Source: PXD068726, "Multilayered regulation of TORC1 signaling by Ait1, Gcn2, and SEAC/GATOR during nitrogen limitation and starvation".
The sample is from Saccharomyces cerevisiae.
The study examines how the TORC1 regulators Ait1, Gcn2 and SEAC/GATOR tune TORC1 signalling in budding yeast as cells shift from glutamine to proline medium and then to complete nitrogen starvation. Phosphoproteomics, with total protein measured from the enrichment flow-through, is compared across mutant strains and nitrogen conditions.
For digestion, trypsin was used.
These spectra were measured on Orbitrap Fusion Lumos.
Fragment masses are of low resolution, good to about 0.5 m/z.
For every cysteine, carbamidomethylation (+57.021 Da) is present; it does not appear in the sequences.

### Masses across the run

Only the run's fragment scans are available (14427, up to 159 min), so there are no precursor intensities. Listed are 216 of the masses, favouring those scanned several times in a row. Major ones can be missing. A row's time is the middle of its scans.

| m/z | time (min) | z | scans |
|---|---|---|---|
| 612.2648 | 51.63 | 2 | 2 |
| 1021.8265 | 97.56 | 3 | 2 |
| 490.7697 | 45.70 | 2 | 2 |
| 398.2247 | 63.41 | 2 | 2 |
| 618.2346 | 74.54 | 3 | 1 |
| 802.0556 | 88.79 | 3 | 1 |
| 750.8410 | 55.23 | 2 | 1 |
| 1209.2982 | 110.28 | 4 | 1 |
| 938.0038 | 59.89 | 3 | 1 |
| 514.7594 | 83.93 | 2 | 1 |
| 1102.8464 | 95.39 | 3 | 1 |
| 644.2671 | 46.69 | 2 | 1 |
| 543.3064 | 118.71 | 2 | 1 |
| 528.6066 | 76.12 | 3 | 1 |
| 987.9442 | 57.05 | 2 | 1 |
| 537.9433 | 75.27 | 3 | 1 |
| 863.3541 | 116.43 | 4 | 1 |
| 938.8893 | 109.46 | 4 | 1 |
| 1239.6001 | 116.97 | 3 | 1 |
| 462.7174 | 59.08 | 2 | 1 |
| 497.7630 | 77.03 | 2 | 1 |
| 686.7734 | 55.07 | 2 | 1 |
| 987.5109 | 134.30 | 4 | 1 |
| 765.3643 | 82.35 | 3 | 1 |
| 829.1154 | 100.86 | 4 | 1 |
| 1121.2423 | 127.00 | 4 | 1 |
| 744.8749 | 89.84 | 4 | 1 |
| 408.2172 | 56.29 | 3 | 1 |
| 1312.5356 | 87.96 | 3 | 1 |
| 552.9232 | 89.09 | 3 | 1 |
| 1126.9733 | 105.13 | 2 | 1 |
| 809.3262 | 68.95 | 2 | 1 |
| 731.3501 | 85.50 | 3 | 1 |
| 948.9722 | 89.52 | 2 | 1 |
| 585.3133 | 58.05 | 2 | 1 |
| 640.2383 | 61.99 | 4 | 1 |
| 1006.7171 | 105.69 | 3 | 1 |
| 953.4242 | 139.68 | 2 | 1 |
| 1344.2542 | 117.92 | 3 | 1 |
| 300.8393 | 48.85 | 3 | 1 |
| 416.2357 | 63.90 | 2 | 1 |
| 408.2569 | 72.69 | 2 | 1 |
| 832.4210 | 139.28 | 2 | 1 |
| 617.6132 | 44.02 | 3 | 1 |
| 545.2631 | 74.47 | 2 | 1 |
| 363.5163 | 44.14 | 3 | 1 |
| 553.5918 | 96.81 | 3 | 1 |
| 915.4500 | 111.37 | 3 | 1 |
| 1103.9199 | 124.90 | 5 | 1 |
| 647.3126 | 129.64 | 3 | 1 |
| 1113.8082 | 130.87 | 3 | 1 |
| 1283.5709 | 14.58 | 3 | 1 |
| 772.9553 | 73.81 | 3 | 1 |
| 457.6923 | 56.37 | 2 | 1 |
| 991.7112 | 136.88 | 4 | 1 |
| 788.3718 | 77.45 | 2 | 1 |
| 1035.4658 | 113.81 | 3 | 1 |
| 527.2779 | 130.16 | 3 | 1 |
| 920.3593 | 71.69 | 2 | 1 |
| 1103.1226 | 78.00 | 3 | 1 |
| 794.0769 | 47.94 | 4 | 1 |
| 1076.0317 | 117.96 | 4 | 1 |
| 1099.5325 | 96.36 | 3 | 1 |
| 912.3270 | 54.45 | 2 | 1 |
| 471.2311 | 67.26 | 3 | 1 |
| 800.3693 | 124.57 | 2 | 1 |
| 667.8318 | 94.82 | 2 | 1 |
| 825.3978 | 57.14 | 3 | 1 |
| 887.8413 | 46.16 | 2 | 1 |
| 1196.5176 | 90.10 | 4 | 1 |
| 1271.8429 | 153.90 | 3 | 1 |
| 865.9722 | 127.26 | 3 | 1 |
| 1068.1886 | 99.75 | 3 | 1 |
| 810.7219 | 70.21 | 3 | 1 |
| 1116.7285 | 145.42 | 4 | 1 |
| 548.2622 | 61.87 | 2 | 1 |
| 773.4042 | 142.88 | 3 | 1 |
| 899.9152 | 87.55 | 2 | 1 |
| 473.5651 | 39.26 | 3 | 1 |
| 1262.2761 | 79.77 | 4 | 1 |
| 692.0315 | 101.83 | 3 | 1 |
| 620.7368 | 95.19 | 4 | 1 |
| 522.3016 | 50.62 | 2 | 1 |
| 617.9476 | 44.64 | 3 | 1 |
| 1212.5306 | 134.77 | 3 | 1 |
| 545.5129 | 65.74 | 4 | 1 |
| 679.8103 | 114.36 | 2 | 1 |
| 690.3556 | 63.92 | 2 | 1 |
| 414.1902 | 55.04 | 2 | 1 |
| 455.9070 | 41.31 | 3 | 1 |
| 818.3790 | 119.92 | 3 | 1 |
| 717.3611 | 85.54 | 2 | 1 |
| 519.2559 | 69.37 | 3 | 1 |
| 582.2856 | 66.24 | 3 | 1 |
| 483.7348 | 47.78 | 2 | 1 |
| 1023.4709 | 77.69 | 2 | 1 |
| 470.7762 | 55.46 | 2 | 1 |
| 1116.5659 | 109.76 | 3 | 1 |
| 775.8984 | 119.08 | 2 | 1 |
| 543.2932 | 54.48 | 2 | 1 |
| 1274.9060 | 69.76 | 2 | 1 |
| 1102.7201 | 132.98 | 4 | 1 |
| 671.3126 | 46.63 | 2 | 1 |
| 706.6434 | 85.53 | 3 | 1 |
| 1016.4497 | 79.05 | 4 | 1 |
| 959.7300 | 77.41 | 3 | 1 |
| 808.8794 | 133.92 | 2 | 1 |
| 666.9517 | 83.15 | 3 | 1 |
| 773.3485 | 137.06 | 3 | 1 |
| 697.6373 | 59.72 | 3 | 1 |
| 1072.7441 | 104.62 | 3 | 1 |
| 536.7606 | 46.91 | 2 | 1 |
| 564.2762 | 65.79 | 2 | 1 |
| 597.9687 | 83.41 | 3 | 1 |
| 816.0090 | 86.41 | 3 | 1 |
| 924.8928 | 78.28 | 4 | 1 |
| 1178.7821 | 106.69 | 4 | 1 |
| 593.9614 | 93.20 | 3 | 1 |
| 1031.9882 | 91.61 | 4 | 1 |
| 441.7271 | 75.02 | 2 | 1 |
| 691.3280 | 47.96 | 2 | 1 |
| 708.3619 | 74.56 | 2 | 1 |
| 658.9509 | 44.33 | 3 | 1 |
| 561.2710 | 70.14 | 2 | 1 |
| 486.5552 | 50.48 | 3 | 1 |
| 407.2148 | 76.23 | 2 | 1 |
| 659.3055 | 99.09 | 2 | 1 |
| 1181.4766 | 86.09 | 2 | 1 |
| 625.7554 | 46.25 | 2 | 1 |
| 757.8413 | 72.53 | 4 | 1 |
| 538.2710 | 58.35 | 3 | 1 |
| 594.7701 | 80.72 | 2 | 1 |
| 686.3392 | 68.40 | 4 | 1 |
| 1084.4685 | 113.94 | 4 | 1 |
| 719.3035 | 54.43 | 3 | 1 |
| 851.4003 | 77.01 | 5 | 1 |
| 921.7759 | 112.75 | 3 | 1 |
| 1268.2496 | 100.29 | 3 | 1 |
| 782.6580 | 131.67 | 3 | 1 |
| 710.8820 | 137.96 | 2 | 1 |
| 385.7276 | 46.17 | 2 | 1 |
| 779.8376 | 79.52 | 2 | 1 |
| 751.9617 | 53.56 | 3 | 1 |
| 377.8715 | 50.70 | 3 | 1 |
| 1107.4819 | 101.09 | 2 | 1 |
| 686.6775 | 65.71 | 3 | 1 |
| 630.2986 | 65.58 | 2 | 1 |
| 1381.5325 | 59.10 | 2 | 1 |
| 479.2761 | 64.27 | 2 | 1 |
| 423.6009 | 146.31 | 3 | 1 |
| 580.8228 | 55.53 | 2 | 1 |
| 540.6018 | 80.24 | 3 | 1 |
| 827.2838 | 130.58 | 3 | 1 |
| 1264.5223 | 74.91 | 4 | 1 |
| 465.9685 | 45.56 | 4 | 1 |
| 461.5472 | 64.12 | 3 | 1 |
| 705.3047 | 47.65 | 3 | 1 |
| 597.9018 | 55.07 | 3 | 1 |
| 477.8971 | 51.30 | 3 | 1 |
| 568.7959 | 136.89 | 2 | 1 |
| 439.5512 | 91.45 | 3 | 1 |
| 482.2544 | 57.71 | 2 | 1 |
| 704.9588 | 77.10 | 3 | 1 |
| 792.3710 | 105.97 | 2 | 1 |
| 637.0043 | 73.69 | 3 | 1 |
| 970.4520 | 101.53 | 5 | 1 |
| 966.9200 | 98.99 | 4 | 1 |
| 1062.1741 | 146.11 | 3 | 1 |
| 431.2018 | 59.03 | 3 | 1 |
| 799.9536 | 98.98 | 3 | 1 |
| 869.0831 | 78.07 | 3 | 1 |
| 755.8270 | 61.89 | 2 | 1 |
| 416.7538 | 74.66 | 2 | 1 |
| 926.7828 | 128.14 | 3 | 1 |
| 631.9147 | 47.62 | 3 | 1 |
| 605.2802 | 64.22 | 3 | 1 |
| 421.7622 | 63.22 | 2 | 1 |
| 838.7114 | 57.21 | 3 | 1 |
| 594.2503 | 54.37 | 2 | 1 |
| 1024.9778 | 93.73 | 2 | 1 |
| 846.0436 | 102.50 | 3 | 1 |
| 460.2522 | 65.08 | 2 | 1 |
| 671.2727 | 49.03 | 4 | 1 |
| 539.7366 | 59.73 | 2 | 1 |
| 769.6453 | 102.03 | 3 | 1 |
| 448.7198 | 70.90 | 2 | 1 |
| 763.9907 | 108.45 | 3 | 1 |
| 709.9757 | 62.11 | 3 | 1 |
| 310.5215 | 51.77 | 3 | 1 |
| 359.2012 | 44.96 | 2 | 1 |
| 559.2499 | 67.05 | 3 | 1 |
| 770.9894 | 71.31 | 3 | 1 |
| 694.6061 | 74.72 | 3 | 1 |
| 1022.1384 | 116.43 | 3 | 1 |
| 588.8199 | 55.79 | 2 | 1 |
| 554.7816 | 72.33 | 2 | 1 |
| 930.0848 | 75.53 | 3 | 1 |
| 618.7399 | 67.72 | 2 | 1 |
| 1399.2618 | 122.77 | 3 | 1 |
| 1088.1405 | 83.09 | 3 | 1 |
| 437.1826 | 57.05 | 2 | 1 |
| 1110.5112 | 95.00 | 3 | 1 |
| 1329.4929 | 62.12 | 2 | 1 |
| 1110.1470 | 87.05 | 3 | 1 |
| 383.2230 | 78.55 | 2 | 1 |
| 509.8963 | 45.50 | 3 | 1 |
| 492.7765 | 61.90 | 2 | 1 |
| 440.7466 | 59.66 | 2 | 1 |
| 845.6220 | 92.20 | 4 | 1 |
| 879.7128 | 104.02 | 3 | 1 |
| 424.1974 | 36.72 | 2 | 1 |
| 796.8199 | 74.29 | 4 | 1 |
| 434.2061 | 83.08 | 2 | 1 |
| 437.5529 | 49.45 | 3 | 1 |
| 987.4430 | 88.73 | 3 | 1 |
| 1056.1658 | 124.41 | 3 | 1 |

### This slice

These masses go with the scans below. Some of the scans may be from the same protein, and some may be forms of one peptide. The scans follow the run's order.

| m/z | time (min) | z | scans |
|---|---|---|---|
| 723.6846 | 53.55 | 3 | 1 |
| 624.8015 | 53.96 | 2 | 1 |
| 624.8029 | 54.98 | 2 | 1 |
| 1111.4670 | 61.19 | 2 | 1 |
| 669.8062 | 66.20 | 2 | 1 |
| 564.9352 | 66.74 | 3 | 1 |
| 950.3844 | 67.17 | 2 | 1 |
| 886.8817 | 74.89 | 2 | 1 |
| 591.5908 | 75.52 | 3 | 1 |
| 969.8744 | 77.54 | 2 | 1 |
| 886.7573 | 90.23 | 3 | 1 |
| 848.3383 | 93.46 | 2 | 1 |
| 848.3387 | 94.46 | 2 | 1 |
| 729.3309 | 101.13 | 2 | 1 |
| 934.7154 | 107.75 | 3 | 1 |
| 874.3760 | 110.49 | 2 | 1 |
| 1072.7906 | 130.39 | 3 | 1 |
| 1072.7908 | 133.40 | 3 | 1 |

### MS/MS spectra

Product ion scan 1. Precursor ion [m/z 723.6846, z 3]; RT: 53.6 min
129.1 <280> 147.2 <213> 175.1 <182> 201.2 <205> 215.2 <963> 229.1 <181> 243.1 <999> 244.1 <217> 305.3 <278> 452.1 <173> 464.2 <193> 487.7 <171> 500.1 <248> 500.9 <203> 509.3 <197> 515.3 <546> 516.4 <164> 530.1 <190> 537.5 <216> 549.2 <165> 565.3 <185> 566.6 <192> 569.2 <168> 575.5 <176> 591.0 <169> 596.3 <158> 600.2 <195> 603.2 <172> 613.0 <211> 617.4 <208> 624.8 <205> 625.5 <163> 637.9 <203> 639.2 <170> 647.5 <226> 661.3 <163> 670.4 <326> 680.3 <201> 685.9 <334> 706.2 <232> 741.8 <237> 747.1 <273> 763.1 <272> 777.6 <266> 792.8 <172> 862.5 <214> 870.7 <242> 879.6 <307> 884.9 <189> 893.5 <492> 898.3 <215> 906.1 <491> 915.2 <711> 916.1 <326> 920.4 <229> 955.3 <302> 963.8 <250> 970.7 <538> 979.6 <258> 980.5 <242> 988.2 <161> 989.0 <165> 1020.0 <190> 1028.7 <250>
Identified fragments: 129.1: y1-H2O, 147.2: y1, 215.2: a2, 243.1: b2, 305.3: y3, 515.3: y5, 516.4: y5 M+1, 530.1: b10^2+, 613.0: y11^2+, 741.8: y13^2+, 879.6: y17-H3PO4^2+, 884.9: y16^2+, 915.2: y18-H3PO4^2+, 963.8: y18^2+, 979.6: y19-H3PO4^2+, 1028.7: y19^2+
Ranked matches:
#1 IEASGDDRTNAQKTS[Phospho]PITGK - 80%
#2 IEASGDDRTNAQKT[Phospho]SPITGK - 15%
The peaks do not settle the modification site.
From: Chromosome transmission fidelity protein 18 (CTF18, P49956)

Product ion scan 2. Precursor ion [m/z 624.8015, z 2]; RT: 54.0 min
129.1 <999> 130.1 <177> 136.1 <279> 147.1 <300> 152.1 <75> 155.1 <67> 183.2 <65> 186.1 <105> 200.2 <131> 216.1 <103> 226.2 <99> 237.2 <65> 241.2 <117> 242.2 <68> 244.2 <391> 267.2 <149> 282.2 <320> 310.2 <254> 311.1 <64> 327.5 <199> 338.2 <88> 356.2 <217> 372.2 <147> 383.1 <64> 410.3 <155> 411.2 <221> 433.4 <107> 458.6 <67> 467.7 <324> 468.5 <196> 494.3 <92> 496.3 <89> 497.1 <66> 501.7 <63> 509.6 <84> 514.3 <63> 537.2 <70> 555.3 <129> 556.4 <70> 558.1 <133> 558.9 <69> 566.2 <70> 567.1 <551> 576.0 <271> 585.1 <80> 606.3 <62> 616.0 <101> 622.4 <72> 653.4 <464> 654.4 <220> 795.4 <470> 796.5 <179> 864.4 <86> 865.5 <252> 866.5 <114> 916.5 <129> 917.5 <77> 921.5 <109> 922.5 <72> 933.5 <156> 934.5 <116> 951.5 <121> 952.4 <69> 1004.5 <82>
Identified fragments: 129.1: y1-H2O, 136.1: Y immonium, 147.1: y1, 183.2: b2-NH3, 200.2: b2, 310.2: y2, 356.2: b4-H3PO4, 411.2: y3, 576.0: prec-H3PO4^2+, 616.0: prec-H2O^2+, 795.4: y7, 796.5: y7 M+1, 864.4: y8-H3PO4, 921.5: b9-H2O, 951.5: y9-H3PO4, 952.4: y9-H3PO4 M+1, 1004.5: b10-H3PO4
Ranked matches:
#1 KASS[Phospho]PSSLTYK - 70%
#2 KAS[Phospho]SPSSLTYK - 30%
The peaks do not settle the modification site.
From: Histone H1 (HHO1, P53551)

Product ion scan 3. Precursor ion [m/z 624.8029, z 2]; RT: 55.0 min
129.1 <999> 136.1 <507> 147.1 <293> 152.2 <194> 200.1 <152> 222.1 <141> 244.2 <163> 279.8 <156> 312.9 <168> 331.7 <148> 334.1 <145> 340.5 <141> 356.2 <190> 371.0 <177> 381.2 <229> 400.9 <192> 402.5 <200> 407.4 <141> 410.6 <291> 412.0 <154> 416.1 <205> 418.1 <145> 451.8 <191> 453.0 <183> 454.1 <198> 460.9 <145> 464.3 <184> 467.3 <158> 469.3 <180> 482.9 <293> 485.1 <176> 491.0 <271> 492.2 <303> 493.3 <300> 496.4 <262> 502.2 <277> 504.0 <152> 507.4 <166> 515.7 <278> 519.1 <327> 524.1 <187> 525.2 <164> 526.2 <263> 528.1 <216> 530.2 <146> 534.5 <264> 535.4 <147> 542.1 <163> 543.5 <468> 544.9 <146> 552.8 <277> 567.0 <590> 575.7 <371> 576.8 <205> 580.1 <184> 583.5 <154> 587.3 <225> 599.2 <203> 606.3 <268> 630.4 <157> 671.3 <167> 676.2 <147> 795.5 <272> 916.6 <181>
Identified fragments: 129.1: y1-H2O, 136.1: Y immonium, 147.1: y1, 200.1: b2, 356.2: b4-H3PO4, 454.1: b4, 524.1: y4, 575.7: prec-H3PO4^2+, 795.5: y7
Ranked matches:
#1 KASS[Phospho]PSSLTYK - 65%
#2 KAS[Phospho]SPSSLTYK - 30%
The peaks do not settle the modification site.
From: Histone H1 (HHO1, P53551)

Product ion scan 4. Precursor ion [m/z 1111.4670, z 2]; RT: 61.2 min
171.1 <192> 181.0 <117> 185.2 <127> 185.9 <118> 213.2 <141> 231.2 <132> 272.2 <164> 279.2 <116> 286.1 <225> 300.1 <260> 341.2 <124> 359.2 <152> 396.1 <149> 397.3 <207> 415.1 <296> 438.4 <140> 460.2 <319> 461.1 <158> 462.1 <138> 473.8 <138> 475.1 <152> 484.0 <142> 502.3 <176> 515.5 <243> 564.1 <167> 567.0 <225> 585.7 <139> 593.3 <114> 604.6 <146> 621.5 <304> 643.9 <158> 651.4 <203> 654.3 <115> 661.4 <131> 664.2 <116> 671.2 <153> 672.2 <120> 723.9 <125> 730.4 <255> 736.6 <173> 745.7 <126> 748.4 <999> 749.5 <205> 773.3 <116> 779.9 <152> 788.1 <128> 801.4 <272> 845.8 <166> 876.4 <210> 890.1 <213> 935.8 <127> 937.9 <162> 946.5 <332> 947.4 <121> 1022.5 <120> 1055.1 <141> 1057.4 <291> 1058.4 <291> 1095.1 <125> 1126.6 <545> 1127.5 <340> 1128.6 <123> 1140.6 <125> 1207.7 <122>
Identified fragments: 213.2: b2-H2O, 231.2: b2, 300.1: b3-H2O, 415.1: b4-H2O, 502.3: b5-H2O, 593.3: a6, 621.5: b6, 651.4: y6, 730.4: y7-H2O, 748.4: y7, 749.5: y7 M+1, 946.5: y9, 947.4: y9 M+1, 1126.6: y11-H3PO4, 1127.5: y10, 1128.6: y10 M+1
Ranked matches:
#1 ETSDSTSTSTPT[Phospho]PTPSTNDSK isolated at M+1 - 65%
#2 ETSDSTSTST[Phospho]PTPTPSTNDSK isolated at M+1 - 10%
The peaks do not settle the modification site.
From: Eukaryotic initiation factor 4F subunit p150 (TIF4631, P39935), if the peptide is right

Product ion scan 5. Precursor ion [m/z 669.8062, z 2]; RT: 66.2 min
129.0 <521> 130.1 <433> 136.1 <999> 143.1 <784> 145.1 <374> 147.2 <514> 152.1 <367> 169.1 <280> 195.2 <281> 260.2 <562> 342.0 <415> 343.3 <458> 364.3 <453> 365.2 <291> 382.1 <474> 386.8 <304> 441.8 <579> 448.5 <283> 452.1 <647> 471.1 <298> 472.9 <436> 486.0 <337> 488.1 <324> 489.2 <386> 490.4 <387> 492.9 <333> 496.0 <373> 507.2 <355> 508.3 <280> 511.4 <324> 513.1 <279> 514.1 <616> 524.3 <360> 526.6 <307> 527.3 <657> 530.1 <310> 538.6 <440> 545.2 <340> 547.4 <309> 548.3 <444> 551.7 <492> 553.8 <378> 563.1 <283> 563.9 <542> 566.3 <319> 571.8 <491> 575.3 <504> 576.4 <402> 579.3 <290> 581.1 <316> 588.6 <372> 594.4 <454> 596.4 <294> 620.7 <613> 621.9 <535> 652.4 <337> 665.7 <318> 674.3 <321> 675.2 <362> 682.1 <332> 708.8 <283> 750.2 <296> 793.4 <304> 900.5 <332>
Identified fragments: 143.1: a2, 147.2: y1, 260.2: y2, 489.2: y4, 620.7: prec-H3PO4^2+, 674.3: y6, 900.5: y8
Ranked matches:
#1 AVTS[Phospho]PEGQNDLK - 75%
#2 AVT[Phospho]SPEGQNDLK - 15%
The peaks do not settle the modification site.
From: Branchpoint-bridging protein (MSL5, Q12186)

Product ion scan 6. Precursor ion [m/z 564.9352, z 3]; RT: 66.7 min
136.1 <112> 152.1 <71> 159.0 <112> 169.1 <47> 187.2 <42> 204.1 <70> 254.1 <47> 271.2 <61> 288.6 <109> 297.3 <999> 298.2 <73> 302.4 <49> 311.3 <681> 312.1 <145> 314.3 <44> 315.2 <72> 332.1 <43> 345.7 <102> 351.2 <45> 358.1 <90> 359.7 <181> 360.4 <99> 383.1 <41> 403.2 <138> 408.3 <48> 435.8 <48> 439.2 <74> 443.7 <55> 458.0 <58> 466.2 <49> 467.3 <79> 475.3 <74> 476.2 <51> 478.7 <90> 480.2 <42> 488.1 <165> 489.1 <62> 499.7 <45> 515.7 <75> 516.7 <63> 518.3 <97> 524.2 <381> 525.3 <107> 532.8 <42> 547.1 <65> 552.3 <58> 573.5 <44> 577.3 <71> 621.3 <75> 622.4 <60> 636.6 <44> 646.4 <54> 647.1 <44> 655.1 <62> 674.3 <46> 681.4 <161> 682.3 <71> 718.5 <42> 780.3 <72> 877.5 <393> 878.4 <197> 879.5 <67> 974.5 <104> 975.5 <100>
Identified fragments: 136.1: Y immonium, 204.1: y2, 254.1: b2-NH3, 271.2: b2, 311.3: b6-H3PO4^2+, 332.1: y3, 358.1: b3, 359.7: b7-H3PO4^2+, 360.4: b6^2+, 403.2: y4, 408.3: b8-H3PO4^2+, 439.2: y8^2+, 458.0: b9-H3PO4^2+, 478.7: y9-H2O^2+, 488.1: y9^2+, 518.3: y5, 524.2: b5-H3PO4, 525.3: b5-H3PO4 M+1, 621.3: b6-H3PO4, 681.4: y6, 682.3: y6 M+1, 718.5: b7-H3PO4, 877.5: y8, 878.4: y8 M+1, 974.5: y9
Ranked matches:
#1 NRSPS[Phospho]PPPVYDAQGK - 80%
#2 NRS[Phospho]PSPPPVYDAQGK - 20%
The peaks do not settle the modification site.
From: Branchpoint-bridging protein (MSL5, Q12186)

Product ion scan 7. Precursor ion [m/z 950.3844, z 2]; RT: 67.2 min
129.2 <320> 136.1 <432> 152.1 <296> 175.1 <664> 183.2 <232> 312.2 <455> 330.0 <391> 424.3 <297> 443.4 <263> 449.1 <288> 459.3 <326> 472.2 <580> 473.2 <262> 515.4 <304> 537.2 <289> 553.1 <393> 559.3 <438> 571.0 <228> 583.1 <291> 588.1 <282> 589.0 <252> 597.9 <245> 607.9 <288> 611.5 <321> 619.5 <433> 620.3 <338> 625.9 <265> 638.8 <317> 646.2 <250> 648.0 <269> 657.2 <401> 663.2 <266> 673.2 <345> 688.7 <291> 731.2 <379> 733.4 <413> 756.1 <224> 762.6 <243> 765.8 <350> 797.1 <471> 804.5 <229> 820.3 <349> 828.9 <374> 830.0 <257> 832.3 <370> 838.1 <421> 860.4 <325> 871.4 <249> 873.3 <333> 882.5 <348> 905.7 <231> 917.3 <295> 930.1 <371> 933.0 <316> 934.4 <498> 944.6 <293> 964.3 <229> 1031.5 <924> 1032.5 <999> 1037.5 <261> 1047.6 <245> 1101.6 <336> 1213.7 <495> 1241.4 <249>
Identified fragments: 175.1: y1, 472.2: y4, 559.3: y5, 571.0: b5-NH3, 588.1: b5, 646.2: y6, 733.4: y7, 820.3: y8, 917.3: y9-NH3, 934.4: y9, 1031.5: y10
Ranked matches:
#1 ENDNDLS[Phospho]PNSSSSPAER isolated at M+1 - 99%
From: Zinc finger protein YPR022C (YPR022C, Q12139)

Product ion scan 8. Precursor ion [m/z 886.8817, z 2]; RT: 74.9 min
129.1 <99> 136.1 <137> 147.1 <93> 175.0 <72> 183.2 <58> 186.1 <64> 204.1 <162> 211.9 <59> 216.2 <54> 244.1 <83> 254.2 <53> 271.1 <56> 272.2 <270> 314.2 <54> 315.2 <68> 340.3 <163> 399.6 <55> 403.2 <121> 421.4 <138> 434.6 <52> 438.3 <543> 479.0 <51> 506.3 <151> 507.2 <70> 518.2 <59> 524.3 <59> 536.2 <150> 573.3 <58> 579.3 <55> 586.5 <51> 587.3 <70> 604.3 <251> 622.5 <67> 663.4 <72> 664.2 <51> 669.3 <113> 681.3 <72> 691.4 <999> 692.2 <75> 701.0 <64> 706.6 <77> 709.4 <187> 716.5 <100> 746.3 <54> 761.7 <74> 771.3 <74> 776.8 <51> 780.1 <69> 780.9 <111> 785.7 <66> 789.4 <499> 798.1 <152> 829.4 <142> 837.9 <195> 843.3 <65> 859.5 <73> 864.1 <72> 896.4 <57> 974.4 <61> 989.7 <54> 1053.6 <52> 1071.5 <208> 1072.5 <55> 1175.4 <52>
Identified fragments: 129.1: y1-H2O, 136.1: Y immonium, 147.1: y1, 186.1: y2-H2O, 204.1: y2, 254.2: b2-NH3, 271.1: b2, 314.2: y3-H2O, 315.2: y3-NH3, 340.3: b3-H3PO4, 403.2: y4, 438.3: b3, 536.2: y10^2+, 579.3: b10-H3PO4^2+, 604.3: b5-H3PO4, 681.3: y6, 771.3: a6, 780.9: y14-H3PO4^2+, 837.9: prec-H3PO4^2+, 859.5: y8-H2O, 896.4: b7, 974.4: y9, 1053.6: y10-H2O, 1071.5: y10, 1072.5: y10 M+1
Ranked matches:
#1 NRS[Phospho]PS[Phospho]PPPVYDAQGK - 99%
From: Branchpoint-bridging protein (MSL5, Q12186)

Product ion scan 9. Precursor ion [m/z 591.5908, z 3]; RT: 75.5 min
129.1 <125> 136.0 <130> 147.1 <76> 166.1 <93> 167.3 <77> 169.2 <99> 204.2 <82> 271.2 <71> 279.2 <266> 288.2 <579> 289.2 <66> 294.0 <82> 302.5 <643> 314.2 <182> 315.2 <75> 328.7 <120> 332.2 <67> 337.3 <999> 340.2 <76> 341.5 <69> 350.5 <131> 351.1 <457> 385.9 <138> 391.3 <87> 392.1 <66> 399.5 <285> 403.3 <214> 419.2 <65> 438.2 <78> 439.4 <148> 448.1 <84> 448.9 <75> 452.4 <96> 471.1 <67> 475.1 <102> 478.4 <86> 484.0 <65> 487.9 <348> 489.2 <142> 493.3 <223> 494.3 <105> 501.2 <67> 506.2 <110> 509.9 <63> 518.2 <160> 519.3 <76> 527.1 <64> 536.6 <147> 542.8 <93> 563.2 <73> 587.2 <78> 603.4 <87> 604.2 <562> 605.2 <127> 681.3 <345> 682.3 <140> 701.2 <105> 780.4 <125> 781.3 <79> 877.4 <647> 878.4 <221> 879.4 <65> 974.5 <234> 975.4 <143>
Same neutral mass as scan 8, at another charge. The peaks in common include that scan's b2, b3, y1, y2, y4, y6, y9 and y10^2+.
Identified fragments: 129.1: y1-H2O, 136.0: Y immonium, 147.1: y1, 204.2: y2, 271.2: b2, 302.5: b5-H3PO4^2+, 314.2: y3-H2O, 332.2: y3, 340.2: b3-H3PO4, 351.1: b6-H3PO4^2+, 403.3: y4, 438.2: b3, 439.4: y8^2+, 487.9: y9^2+, 501.2: y5-NH3, 518.2: y5, 536.6: y10^2+, 604.2: b5-H3PO4, 605.2: b5-H3PO4 M+1, 681.3: y6, 682.3: y6 M+1, 701.2: b6-H3PO4, 780.4: y7, 781.3: y7 M+1, 877.4: y8, 878.4: y8 M+1, 974.5: y9, 975.4: y9 M+1
Ranked matches:
#1 NRS[Phospho]PS[Phospho]PPPVYDAQGK - 99%
From: Branchpoint-bridging protein (MSL5, Q12186)

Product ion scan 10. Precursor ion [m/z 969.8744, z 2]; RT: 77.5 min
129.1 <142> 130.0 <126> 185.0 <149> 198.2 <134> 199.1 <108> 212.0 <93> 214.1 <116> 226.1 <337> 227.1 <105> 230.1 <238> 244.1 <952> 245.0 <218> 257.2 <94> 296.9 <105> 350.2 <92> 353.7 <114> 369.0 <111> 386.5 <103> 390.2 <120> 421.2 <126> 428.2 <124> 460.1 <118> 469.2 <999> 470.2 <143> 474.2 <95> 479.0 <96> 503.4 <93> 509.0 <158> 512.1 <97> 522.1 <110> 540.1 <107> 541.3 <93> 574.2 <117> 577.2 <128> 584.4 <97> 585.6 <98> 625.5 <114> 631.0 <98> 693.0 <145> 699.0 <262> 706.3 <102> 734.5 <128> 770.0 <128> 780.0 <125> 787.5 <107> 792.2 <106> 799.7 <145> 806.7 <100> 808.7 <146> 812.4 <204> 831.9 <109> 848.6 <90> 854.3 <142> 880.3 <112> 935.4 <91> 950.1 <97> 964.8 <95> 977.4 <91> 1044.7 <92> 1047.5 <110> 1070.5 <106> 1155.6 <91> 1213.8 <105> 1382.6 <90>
Identified fragments: 129.1: y1-H2O, 212.0: b2-H2O, 226.1: y2-H2O, 230.1: b2, 244.1: y2, 469.2: y4, 470.2: y4 M+1, 574.2: b5, 577.2: y10-H3PO4^2+, 584.4: y5, 812.4: y7, 1070.5: y9, 1382.6: y12-H3PO4
Ranked matches:
#1 DNNDDNT[Phospho]EELDDPQPK - 99%
From: RING finger protein PSH1 (PSH1, Q12161)

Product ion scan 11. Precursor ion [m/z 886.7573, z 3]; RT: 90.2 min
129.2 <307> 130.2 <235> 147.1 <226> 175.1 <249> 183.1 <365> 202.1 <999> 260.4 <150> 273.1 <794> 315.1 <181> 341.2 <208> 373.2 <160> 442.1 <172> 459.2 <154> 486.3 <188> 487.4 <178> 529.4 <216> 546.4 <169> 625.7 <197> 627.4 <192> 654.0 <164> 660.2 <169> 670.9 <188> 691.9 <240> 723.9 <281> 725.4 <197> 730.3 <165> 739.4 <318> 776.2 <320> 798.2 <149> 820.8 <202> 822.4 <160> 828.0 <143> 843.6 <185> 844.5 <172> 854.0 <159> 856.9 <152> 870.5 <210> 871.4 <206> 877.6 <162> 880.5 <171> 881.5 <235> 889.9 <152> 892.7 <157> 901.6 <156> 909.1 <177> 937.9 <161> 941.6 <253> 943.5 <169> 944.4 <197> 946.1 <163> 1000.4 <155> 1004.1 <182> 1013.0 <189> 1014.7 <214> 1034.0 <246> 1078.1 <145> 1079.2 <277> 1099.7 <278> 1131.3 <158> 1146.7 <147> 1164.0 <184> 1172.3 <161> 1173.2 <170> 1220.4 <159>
Identified fragments: 129.2: y1-H2O, 147.1: y1, 202.1: b2, 273.1: b3, 373.2: y3, 486.3: y4, 730.3: y6, 739.4: y19^3+, 854.0: prec-H3PO4^3+, 880.5: prec-H2O^3+, 909.1: y16-H3PO4^2+, 941.6: y8-H2O or b10-NH3
Ranked matches:
#1 SNAIGAQTQSNKETTS[Phospho]DNEDLLIK isolated at M+1 - 35%
#2 SNAIGAQTQSNKETT[Phospho]SDNEDLLIK isolated at M+1 - 25%
#3 SNAIGAQTQSNKET[Phospho]TSDNEDLLIK isolated at M+1 - 15%
#4 SNAIGAQTQS[Phospho]NKETTSDNEDLLIK isolated at M+1 - 5%
The peaks do not settle the modification site.
From: Bud site selection protein 22 (BUD22, Q04347)

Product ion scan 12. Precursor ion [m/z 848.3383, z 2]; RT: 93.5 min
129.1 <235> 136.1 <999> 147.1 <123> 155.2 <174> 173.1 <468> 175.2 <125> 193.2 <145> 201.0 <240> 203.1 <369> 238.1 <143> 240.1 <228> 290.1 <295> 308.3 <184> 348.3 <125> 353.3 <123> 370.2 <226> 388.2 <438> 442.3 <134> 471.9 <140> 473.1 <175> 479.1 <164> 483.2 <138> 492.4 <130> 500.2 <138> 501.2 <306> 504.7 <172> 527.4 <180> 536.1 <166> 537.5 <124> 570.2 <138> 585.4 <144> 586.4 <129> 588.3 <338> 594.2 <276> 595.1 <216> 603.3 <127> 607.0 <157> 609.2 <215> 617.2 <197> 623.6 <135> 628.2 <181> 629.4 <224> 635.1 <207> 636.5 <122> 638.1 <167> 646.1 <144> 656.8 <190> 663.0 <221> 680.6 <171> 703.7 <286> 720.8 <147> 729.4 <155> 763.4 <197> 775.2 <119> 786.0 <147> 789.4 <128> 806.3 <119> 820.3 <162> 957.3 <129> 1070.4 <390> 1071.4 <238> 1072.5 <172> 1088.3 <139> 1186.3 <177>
Identified fragments: 203.1: y2, 290.1: y3, 370.2: b3-H2O, 388.2: b3, 483.2: b4-H2O, 501.2: b4, 570.2: b5-H2O, 588.3: b5, 957.3: b8, 1186.3: b10
Ranked matches:
#1 YSHLSS[Phospho]SDDNYGSLA - 60%
#2 YSHLSSS[Phospho]DDNYGSLA - 25%
#3 YSHLS[Phospho]SSDDNYGSLA - 10%
The peaks do not settle the modification site.
From: Protein SNA2 (SNA2, P56508)

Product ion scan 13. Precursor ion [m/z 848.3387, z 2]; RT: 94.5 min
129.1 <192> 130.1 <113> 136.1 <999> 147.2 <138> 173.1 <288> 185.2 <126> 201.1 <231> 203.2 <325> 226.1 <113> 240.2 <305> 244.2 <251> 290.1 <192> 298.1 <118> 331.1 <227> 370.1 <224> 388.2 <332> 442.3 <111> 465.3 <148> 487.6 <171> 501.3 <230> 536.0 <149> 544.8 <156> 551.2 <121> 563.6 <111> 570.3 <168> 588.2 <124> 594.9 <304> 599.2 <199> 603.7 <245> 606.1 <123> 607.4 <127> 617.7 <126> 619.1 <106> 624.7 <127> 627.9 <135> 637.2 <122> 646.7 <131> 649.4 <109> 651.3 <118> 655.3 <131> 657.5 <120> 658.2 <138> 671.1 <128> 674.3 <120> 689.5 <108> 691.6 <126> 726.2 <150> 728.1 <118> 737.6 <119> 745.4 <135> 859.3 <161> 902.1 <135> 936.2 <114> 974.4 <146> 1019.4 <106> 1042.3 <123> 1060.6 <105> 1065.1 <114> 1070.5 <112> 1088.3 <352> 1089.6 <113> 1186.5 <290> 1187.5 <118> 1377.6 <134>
Identified fragments: 185.2: y2-H2O, 203.2: y2, 290.1: y3, 370.1: b3-H2O, 388.2: b3, 501.3: b4, 544.8: b10-H3PO4^2+, 570.3: b5-H2O, 588.2: b5, 674.3: y13-H3PO4^2+, 859.3: b8-H3PO4, 974.4: b9-H3PO4, 1088.3: b10-H3PO4, 1186.5: b10, 1187.5: b10 M+1
Ranked matches:
#1 YSHLSS[Phospho]SDDNYGSLA - 45%
#2 YSHLSSS[Phospho]DDNYGSLA - 35%
#3 YSHLS[Phospho]SSDDNYGSLA - 15%
The peaks do not settle the modification site.
From: Protein SNA2 (SNA2, P56508)

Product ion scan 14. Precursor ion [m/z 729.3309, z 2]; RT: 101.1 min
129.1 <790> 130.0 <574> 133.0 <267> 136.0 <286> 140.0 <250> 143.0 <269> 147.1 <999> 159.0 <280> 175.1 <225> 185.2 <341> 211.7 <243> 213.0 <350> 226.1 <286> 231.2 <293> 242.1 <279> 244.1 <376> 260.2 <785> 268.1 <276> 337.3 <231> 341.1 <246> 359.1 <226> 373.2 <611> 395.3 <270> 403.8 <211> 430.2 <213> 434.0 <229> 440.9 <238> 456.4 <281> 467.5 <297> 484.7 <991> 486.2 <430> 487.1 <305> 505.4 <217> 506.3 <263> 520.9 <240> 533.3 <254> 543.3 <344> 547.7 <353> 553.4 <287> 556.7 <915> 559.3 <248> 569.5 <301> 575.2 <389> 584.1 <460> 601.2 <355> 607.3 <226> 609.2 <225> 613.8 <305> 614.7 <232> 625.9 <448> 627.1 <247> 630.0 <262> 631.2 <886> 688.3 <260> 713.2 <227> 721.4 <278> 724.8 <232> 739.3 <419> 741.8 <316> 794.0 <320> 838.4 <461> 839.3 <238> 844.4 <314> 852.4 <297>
Identified fragments: 147.1: y1, 213.0: b2-H2O, 231.2: b2, 242.1: y2-H2O, 260.2: y2, 373.2: y3, 486.2: y4, 601.2: y5, 844.4: y7
Ranked matches:
#1 ETTS[Phospho]DNEDLLIK - 50%
#2 ETT[Phospho]SDNEDLLIK - 45%
The peaks do not settle the modification site.
From: Bud site selection protein 22 (BUD22, Q04347)

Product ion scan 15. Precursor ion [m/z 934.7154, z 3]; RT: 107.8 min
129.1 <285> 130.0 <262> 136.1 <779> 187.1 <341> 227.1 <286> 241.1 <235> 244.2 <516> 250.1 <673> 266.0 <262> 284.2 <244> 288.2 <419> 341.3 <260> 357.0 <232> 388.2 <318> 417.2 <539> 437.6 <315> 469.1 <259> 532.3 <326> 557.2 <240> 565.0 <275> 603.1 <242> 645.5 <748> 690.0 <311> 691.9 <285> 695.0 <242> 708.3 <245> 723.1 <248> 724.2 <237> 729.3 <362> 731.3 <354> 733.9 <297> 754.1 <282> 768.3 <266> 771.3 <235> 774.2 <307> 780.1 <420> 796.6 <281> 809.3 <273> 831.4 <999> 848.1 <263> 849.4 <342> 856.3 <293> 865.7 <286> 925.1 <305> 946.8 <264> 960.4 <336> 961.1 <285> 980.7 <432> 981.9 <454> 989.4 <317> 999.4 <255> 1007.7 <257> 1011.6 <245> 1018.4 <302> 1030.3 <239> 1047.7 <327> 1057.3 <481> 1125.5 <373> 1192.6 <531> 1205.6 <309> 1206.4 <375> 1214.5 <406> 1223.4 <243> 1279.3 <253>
Identified fragments: 136.1: Y immonium, 288.2: y2, 417.2: y3, 469.1: b4-NH3, 532.3: y4, 603.1: b10^2+, 645.5: y5, 754.1: y18^3+, 774.2: y6, 796.6: b13^2+, 831.4: y7, 848.1: y14-H2O^2+, 960.4: y8, 1047.7: y9, 1205.6: b10, 1223.4: y21^2+
Ranked matches:
#1 NY[Phospho]AGGRDEFDEEEYSEGELDEIR - 75%
#2 NYAGGRDEFDEEEYS[Phospho]EGELDEIR - 20%
The peaks do not settle the modification site.
From: RING finger protein PSH1 (PSH1, Q12161)

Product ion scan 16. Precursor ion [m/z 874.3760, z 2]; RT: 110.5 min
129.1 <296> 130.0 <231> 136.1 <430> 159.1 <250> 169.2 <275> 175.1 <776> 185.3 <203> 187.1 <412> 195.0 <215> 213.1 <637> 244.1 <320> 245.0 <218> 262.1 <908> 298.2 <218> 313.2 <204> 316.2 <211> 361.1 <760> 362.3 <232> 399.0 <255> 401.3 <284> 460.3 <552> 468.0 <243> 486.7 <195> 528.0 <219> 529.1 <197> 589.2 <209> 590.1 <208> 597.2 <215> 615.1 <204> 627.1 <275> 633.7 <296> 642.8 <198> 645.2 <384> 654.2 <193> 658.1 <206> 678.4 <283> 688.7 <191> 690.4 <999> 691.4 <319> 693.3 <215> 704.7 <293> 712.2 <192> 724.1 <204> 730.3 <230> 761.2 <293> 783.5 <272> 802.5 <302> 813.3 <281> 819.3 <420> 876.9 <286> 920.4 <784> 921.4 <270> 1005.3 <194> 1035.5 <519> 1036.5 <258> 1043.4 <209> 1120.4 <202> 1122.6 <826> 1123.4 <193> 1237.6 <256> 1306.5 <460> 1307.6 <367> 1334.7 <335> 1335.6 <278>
Identified fragments: 130.0: b1, 175.1: y1, 213.1: b2-H2O, 244.1: y2-H2O, 262.1: y2, 316.2: a3, 361.1: y3, 362.3: y3 M+1, 460.3: y4, 589.2: y5, 615.1: b6-H3PO4, 690.4: y6, 691.4: y6 M+1, 730.3: b7-H3PO4, 819.3: y7, 920.4: y8, 921.4: y8 M+1, 1035.5: y9, 1036.5: y9 M+1, 1122.6: y10, 1123.4: y10 M+1, 1237.6: y11, 1306.5: y12-H3PO4, 1307.6: y12-H3PO4 M+1
Ranked matches:
#1 [Acetyl]-STLS[Phospho]DSDTETEVVSR - 45%
#2 [Acetyl]-ST[Phospho]LSDSDTETEVVSR - 30%
#3 [Acetyl]-S[Phospho]TLSDSDTETEVVSR - 20%
The peaks do not settle the modification site.
From: Retrograde regulation protein 2 (RTG2, P32608)

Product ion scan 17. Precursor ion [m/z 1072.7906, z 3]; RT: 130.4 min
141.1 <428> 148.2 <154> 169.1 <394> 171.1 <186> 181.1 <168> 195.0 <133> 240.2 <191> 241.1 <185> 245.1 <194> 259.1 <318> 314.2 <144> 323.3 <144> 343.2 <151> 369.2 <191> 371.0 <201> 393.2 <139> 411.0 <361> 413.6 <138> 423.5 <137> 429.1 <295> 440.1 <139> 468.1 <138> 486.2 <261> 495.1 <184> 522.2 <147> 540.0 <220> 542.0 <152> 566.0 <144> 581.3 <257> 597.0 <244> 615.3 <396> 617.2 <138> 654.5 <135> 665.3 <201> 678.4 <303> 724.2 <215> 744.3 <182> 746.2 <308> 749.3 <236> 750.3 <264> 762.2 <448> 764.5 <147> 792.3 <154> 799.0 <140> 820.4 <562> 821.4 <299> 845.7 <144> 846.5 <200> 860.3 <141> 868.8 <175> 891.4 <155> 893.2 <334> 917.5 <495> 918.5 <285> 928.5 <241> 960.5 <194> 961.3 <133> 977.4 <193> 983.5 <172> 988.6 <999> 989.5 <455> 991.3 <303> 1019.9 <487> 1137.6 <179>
Identified fragments: 141.1: a2, 148.2: y1, 169.1: b2, 259.1: y2-H2O, 495.1: b10^2+, 749.3: b7, 762.2: y7-H3PO4, 846.5: b8, 860.3: y7, 893.2: y8-H3PO4, 917.5: b9, 918.5: b9 M+1, 960.5: a10, 988.6: b10, 989.5: b10 M+1, 991.3: y8
Ranked matches:
#1 APPPKEEPAAPTSTATNM[Oxidation]FSALMGES[Phospho]DDEE - 85%
From: Eukaryotic initiation factor 4F subunit p150 (TIF4631, P39935)

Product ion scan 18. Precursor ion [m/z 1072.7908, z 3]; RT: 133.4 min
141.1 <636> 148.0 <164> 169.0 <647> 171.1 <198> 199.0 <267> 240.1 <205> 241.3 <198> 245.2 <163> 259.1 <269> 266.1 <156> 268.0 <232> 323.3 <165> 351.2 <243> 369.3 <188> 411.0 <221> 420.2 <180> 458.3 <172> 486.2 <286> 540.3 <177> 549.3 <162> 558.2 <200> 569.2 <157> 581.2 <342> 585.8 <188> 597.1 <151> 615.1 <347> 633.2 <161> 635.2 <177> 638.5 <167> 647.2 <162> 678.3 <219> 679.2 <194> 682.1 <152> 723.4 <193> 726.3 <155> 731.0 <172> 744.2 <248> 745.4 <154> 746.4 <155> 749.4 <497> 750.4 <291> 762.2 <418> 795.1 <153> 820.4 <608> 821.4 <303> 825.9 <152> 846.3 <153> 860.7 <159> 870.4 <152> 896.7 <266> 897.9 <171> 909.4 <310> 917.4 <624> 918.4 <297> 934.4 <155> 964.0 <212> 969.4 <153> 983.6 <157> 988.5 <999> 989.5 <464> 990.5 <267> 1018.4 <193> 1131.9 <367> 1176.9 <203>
Same precursor as scan 17, but 3 min later. Shared peaks include that scan's b2, b7, b8, b9, b10 and y1.
Identified fragments: 141.1: a2, 148.0: y1, 169.0: b2, 259.1: y2-H2O, 266.1: b3, 723.4: b15^2+, 749.4: b7, 750.4: b7 M+1, 762.2: y7-H3PO4, 846.3: b8, 917.4: b9, 918.4: b9 M+1, 988.5: b10, 989.5: b10 M+1
Ranked matches:
#1 APPPKEEPAAPTSTATNM[Oxidation]FSALMGES[Phospho]DDEE - 70%
From: Eukaryotic initiation factor 4F subunit p150 (TIF4631, P39935), if the peptide is right

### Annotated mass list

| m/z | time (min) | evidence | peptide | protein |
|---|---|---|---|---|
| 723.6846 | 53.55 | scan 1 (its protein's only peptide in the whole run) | IEASGDDRTNAQKTS[Phospho]PITGK (site uncertain) | CTF18 (rests on one peptide) |
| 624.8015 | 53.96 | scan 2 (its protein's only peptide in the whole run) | KASS[Phospho]PSSLTYK (site uncertain) | HHO1 (rests on one peptide) |
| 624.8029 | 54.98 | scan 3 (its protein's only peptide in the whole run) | KASS[Phospho]PSSLTYK (site uncertain) | HHO1 (rests on one peptide) |
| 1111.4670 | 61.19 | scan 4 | ETSDSTSTSTPT[Phospho]PTPSTNDSK isolated at M+1 (uncertain) | TIF4631, if the peptide is right |
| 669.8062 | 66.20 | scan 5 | AVTS[Phospho]PEGQNDLK (site uncertain) | MSL5 |
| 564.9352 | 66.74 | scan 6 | NRSPS[Phospho]PPPVYDAQGK (site uncertain) | MSL5 |
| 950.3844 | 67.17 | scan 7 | ENDNDLS[Phospho]PNSSSSPAER isolated at M+1 | YPR022C |
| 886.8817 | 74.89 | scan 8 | NRS[Phospho]PS[Phospho]PPPVYDAQGK | MSL5 |
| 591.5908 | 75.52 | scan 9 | NRS[Phospho]PS[Phospho]PPPVYDAQGK | MSL5 |
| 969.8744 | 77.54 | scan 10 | DNNDDNT[Phospho]EELDDPQPK | PSH1 |
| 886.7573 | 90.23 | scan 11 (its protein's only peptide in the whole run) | SNAIGAQTQSNKETTS[Phospho]DNEDLLIK isolated at M+1 (site uncertain) | BUD22 (rests on one peptide) |
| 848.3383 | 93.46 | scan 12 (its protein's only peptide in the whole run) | YSHLSS[Phospho]SDDNYGSLA (site uncertain) | SNA2 (rests on one peptide) |
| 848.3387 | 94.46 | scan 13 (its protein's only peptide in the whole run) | YSHLSS[Phospho]SDDNYGSLA (site uncertain) | SNA2 (rests on one peptide) |
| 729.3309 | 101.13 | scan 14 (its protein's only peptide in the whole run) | ETTS[Phospho]DNEDLLIK (site uncertain) | BUD22 (rests on one peptide) |
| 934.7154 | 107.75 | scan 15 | NY[Phospho]AGGRDEFDEEEYSEGELDEIR (site uncertain) | PSH1 |
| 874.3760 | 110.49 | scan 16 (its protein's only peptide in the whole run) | [Acetyl]-STLS[Phospho]DSDTETEVVSR (site uncertain) | RTG2 (rests on one peptide) |
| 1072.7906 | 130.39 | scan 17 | APPPKEEPAAPTSTATNM[Oxidation]FSALMGES[Phospho]DDEE | TIF4631 |
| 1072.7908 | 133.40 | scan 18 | APPPKEEPAAPTSTATNM[Oxidation]FSALMGES[Phospho]DDEE (uncertain) | TIF4631, if the peptide is right |

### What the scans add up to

- Scans 5, 6, 8 and 9: 2 peptides of Branchpoint-bridging protein (MSL5, Q12186). These scans cover residues 91-105 and 241-252 of its 476 residues.
- Scans 10 and 15: 2 peptides of RING finger protein PSH1 (PSH1, Q12161). These scans cover residues 177-199 and 376-391 of its 406 residues.
- Scans 11 and 14: 2 peptides of Bud site selection protein 22 (BUD22, Q04347). These scans cover residues 270-293 of its 519 residues.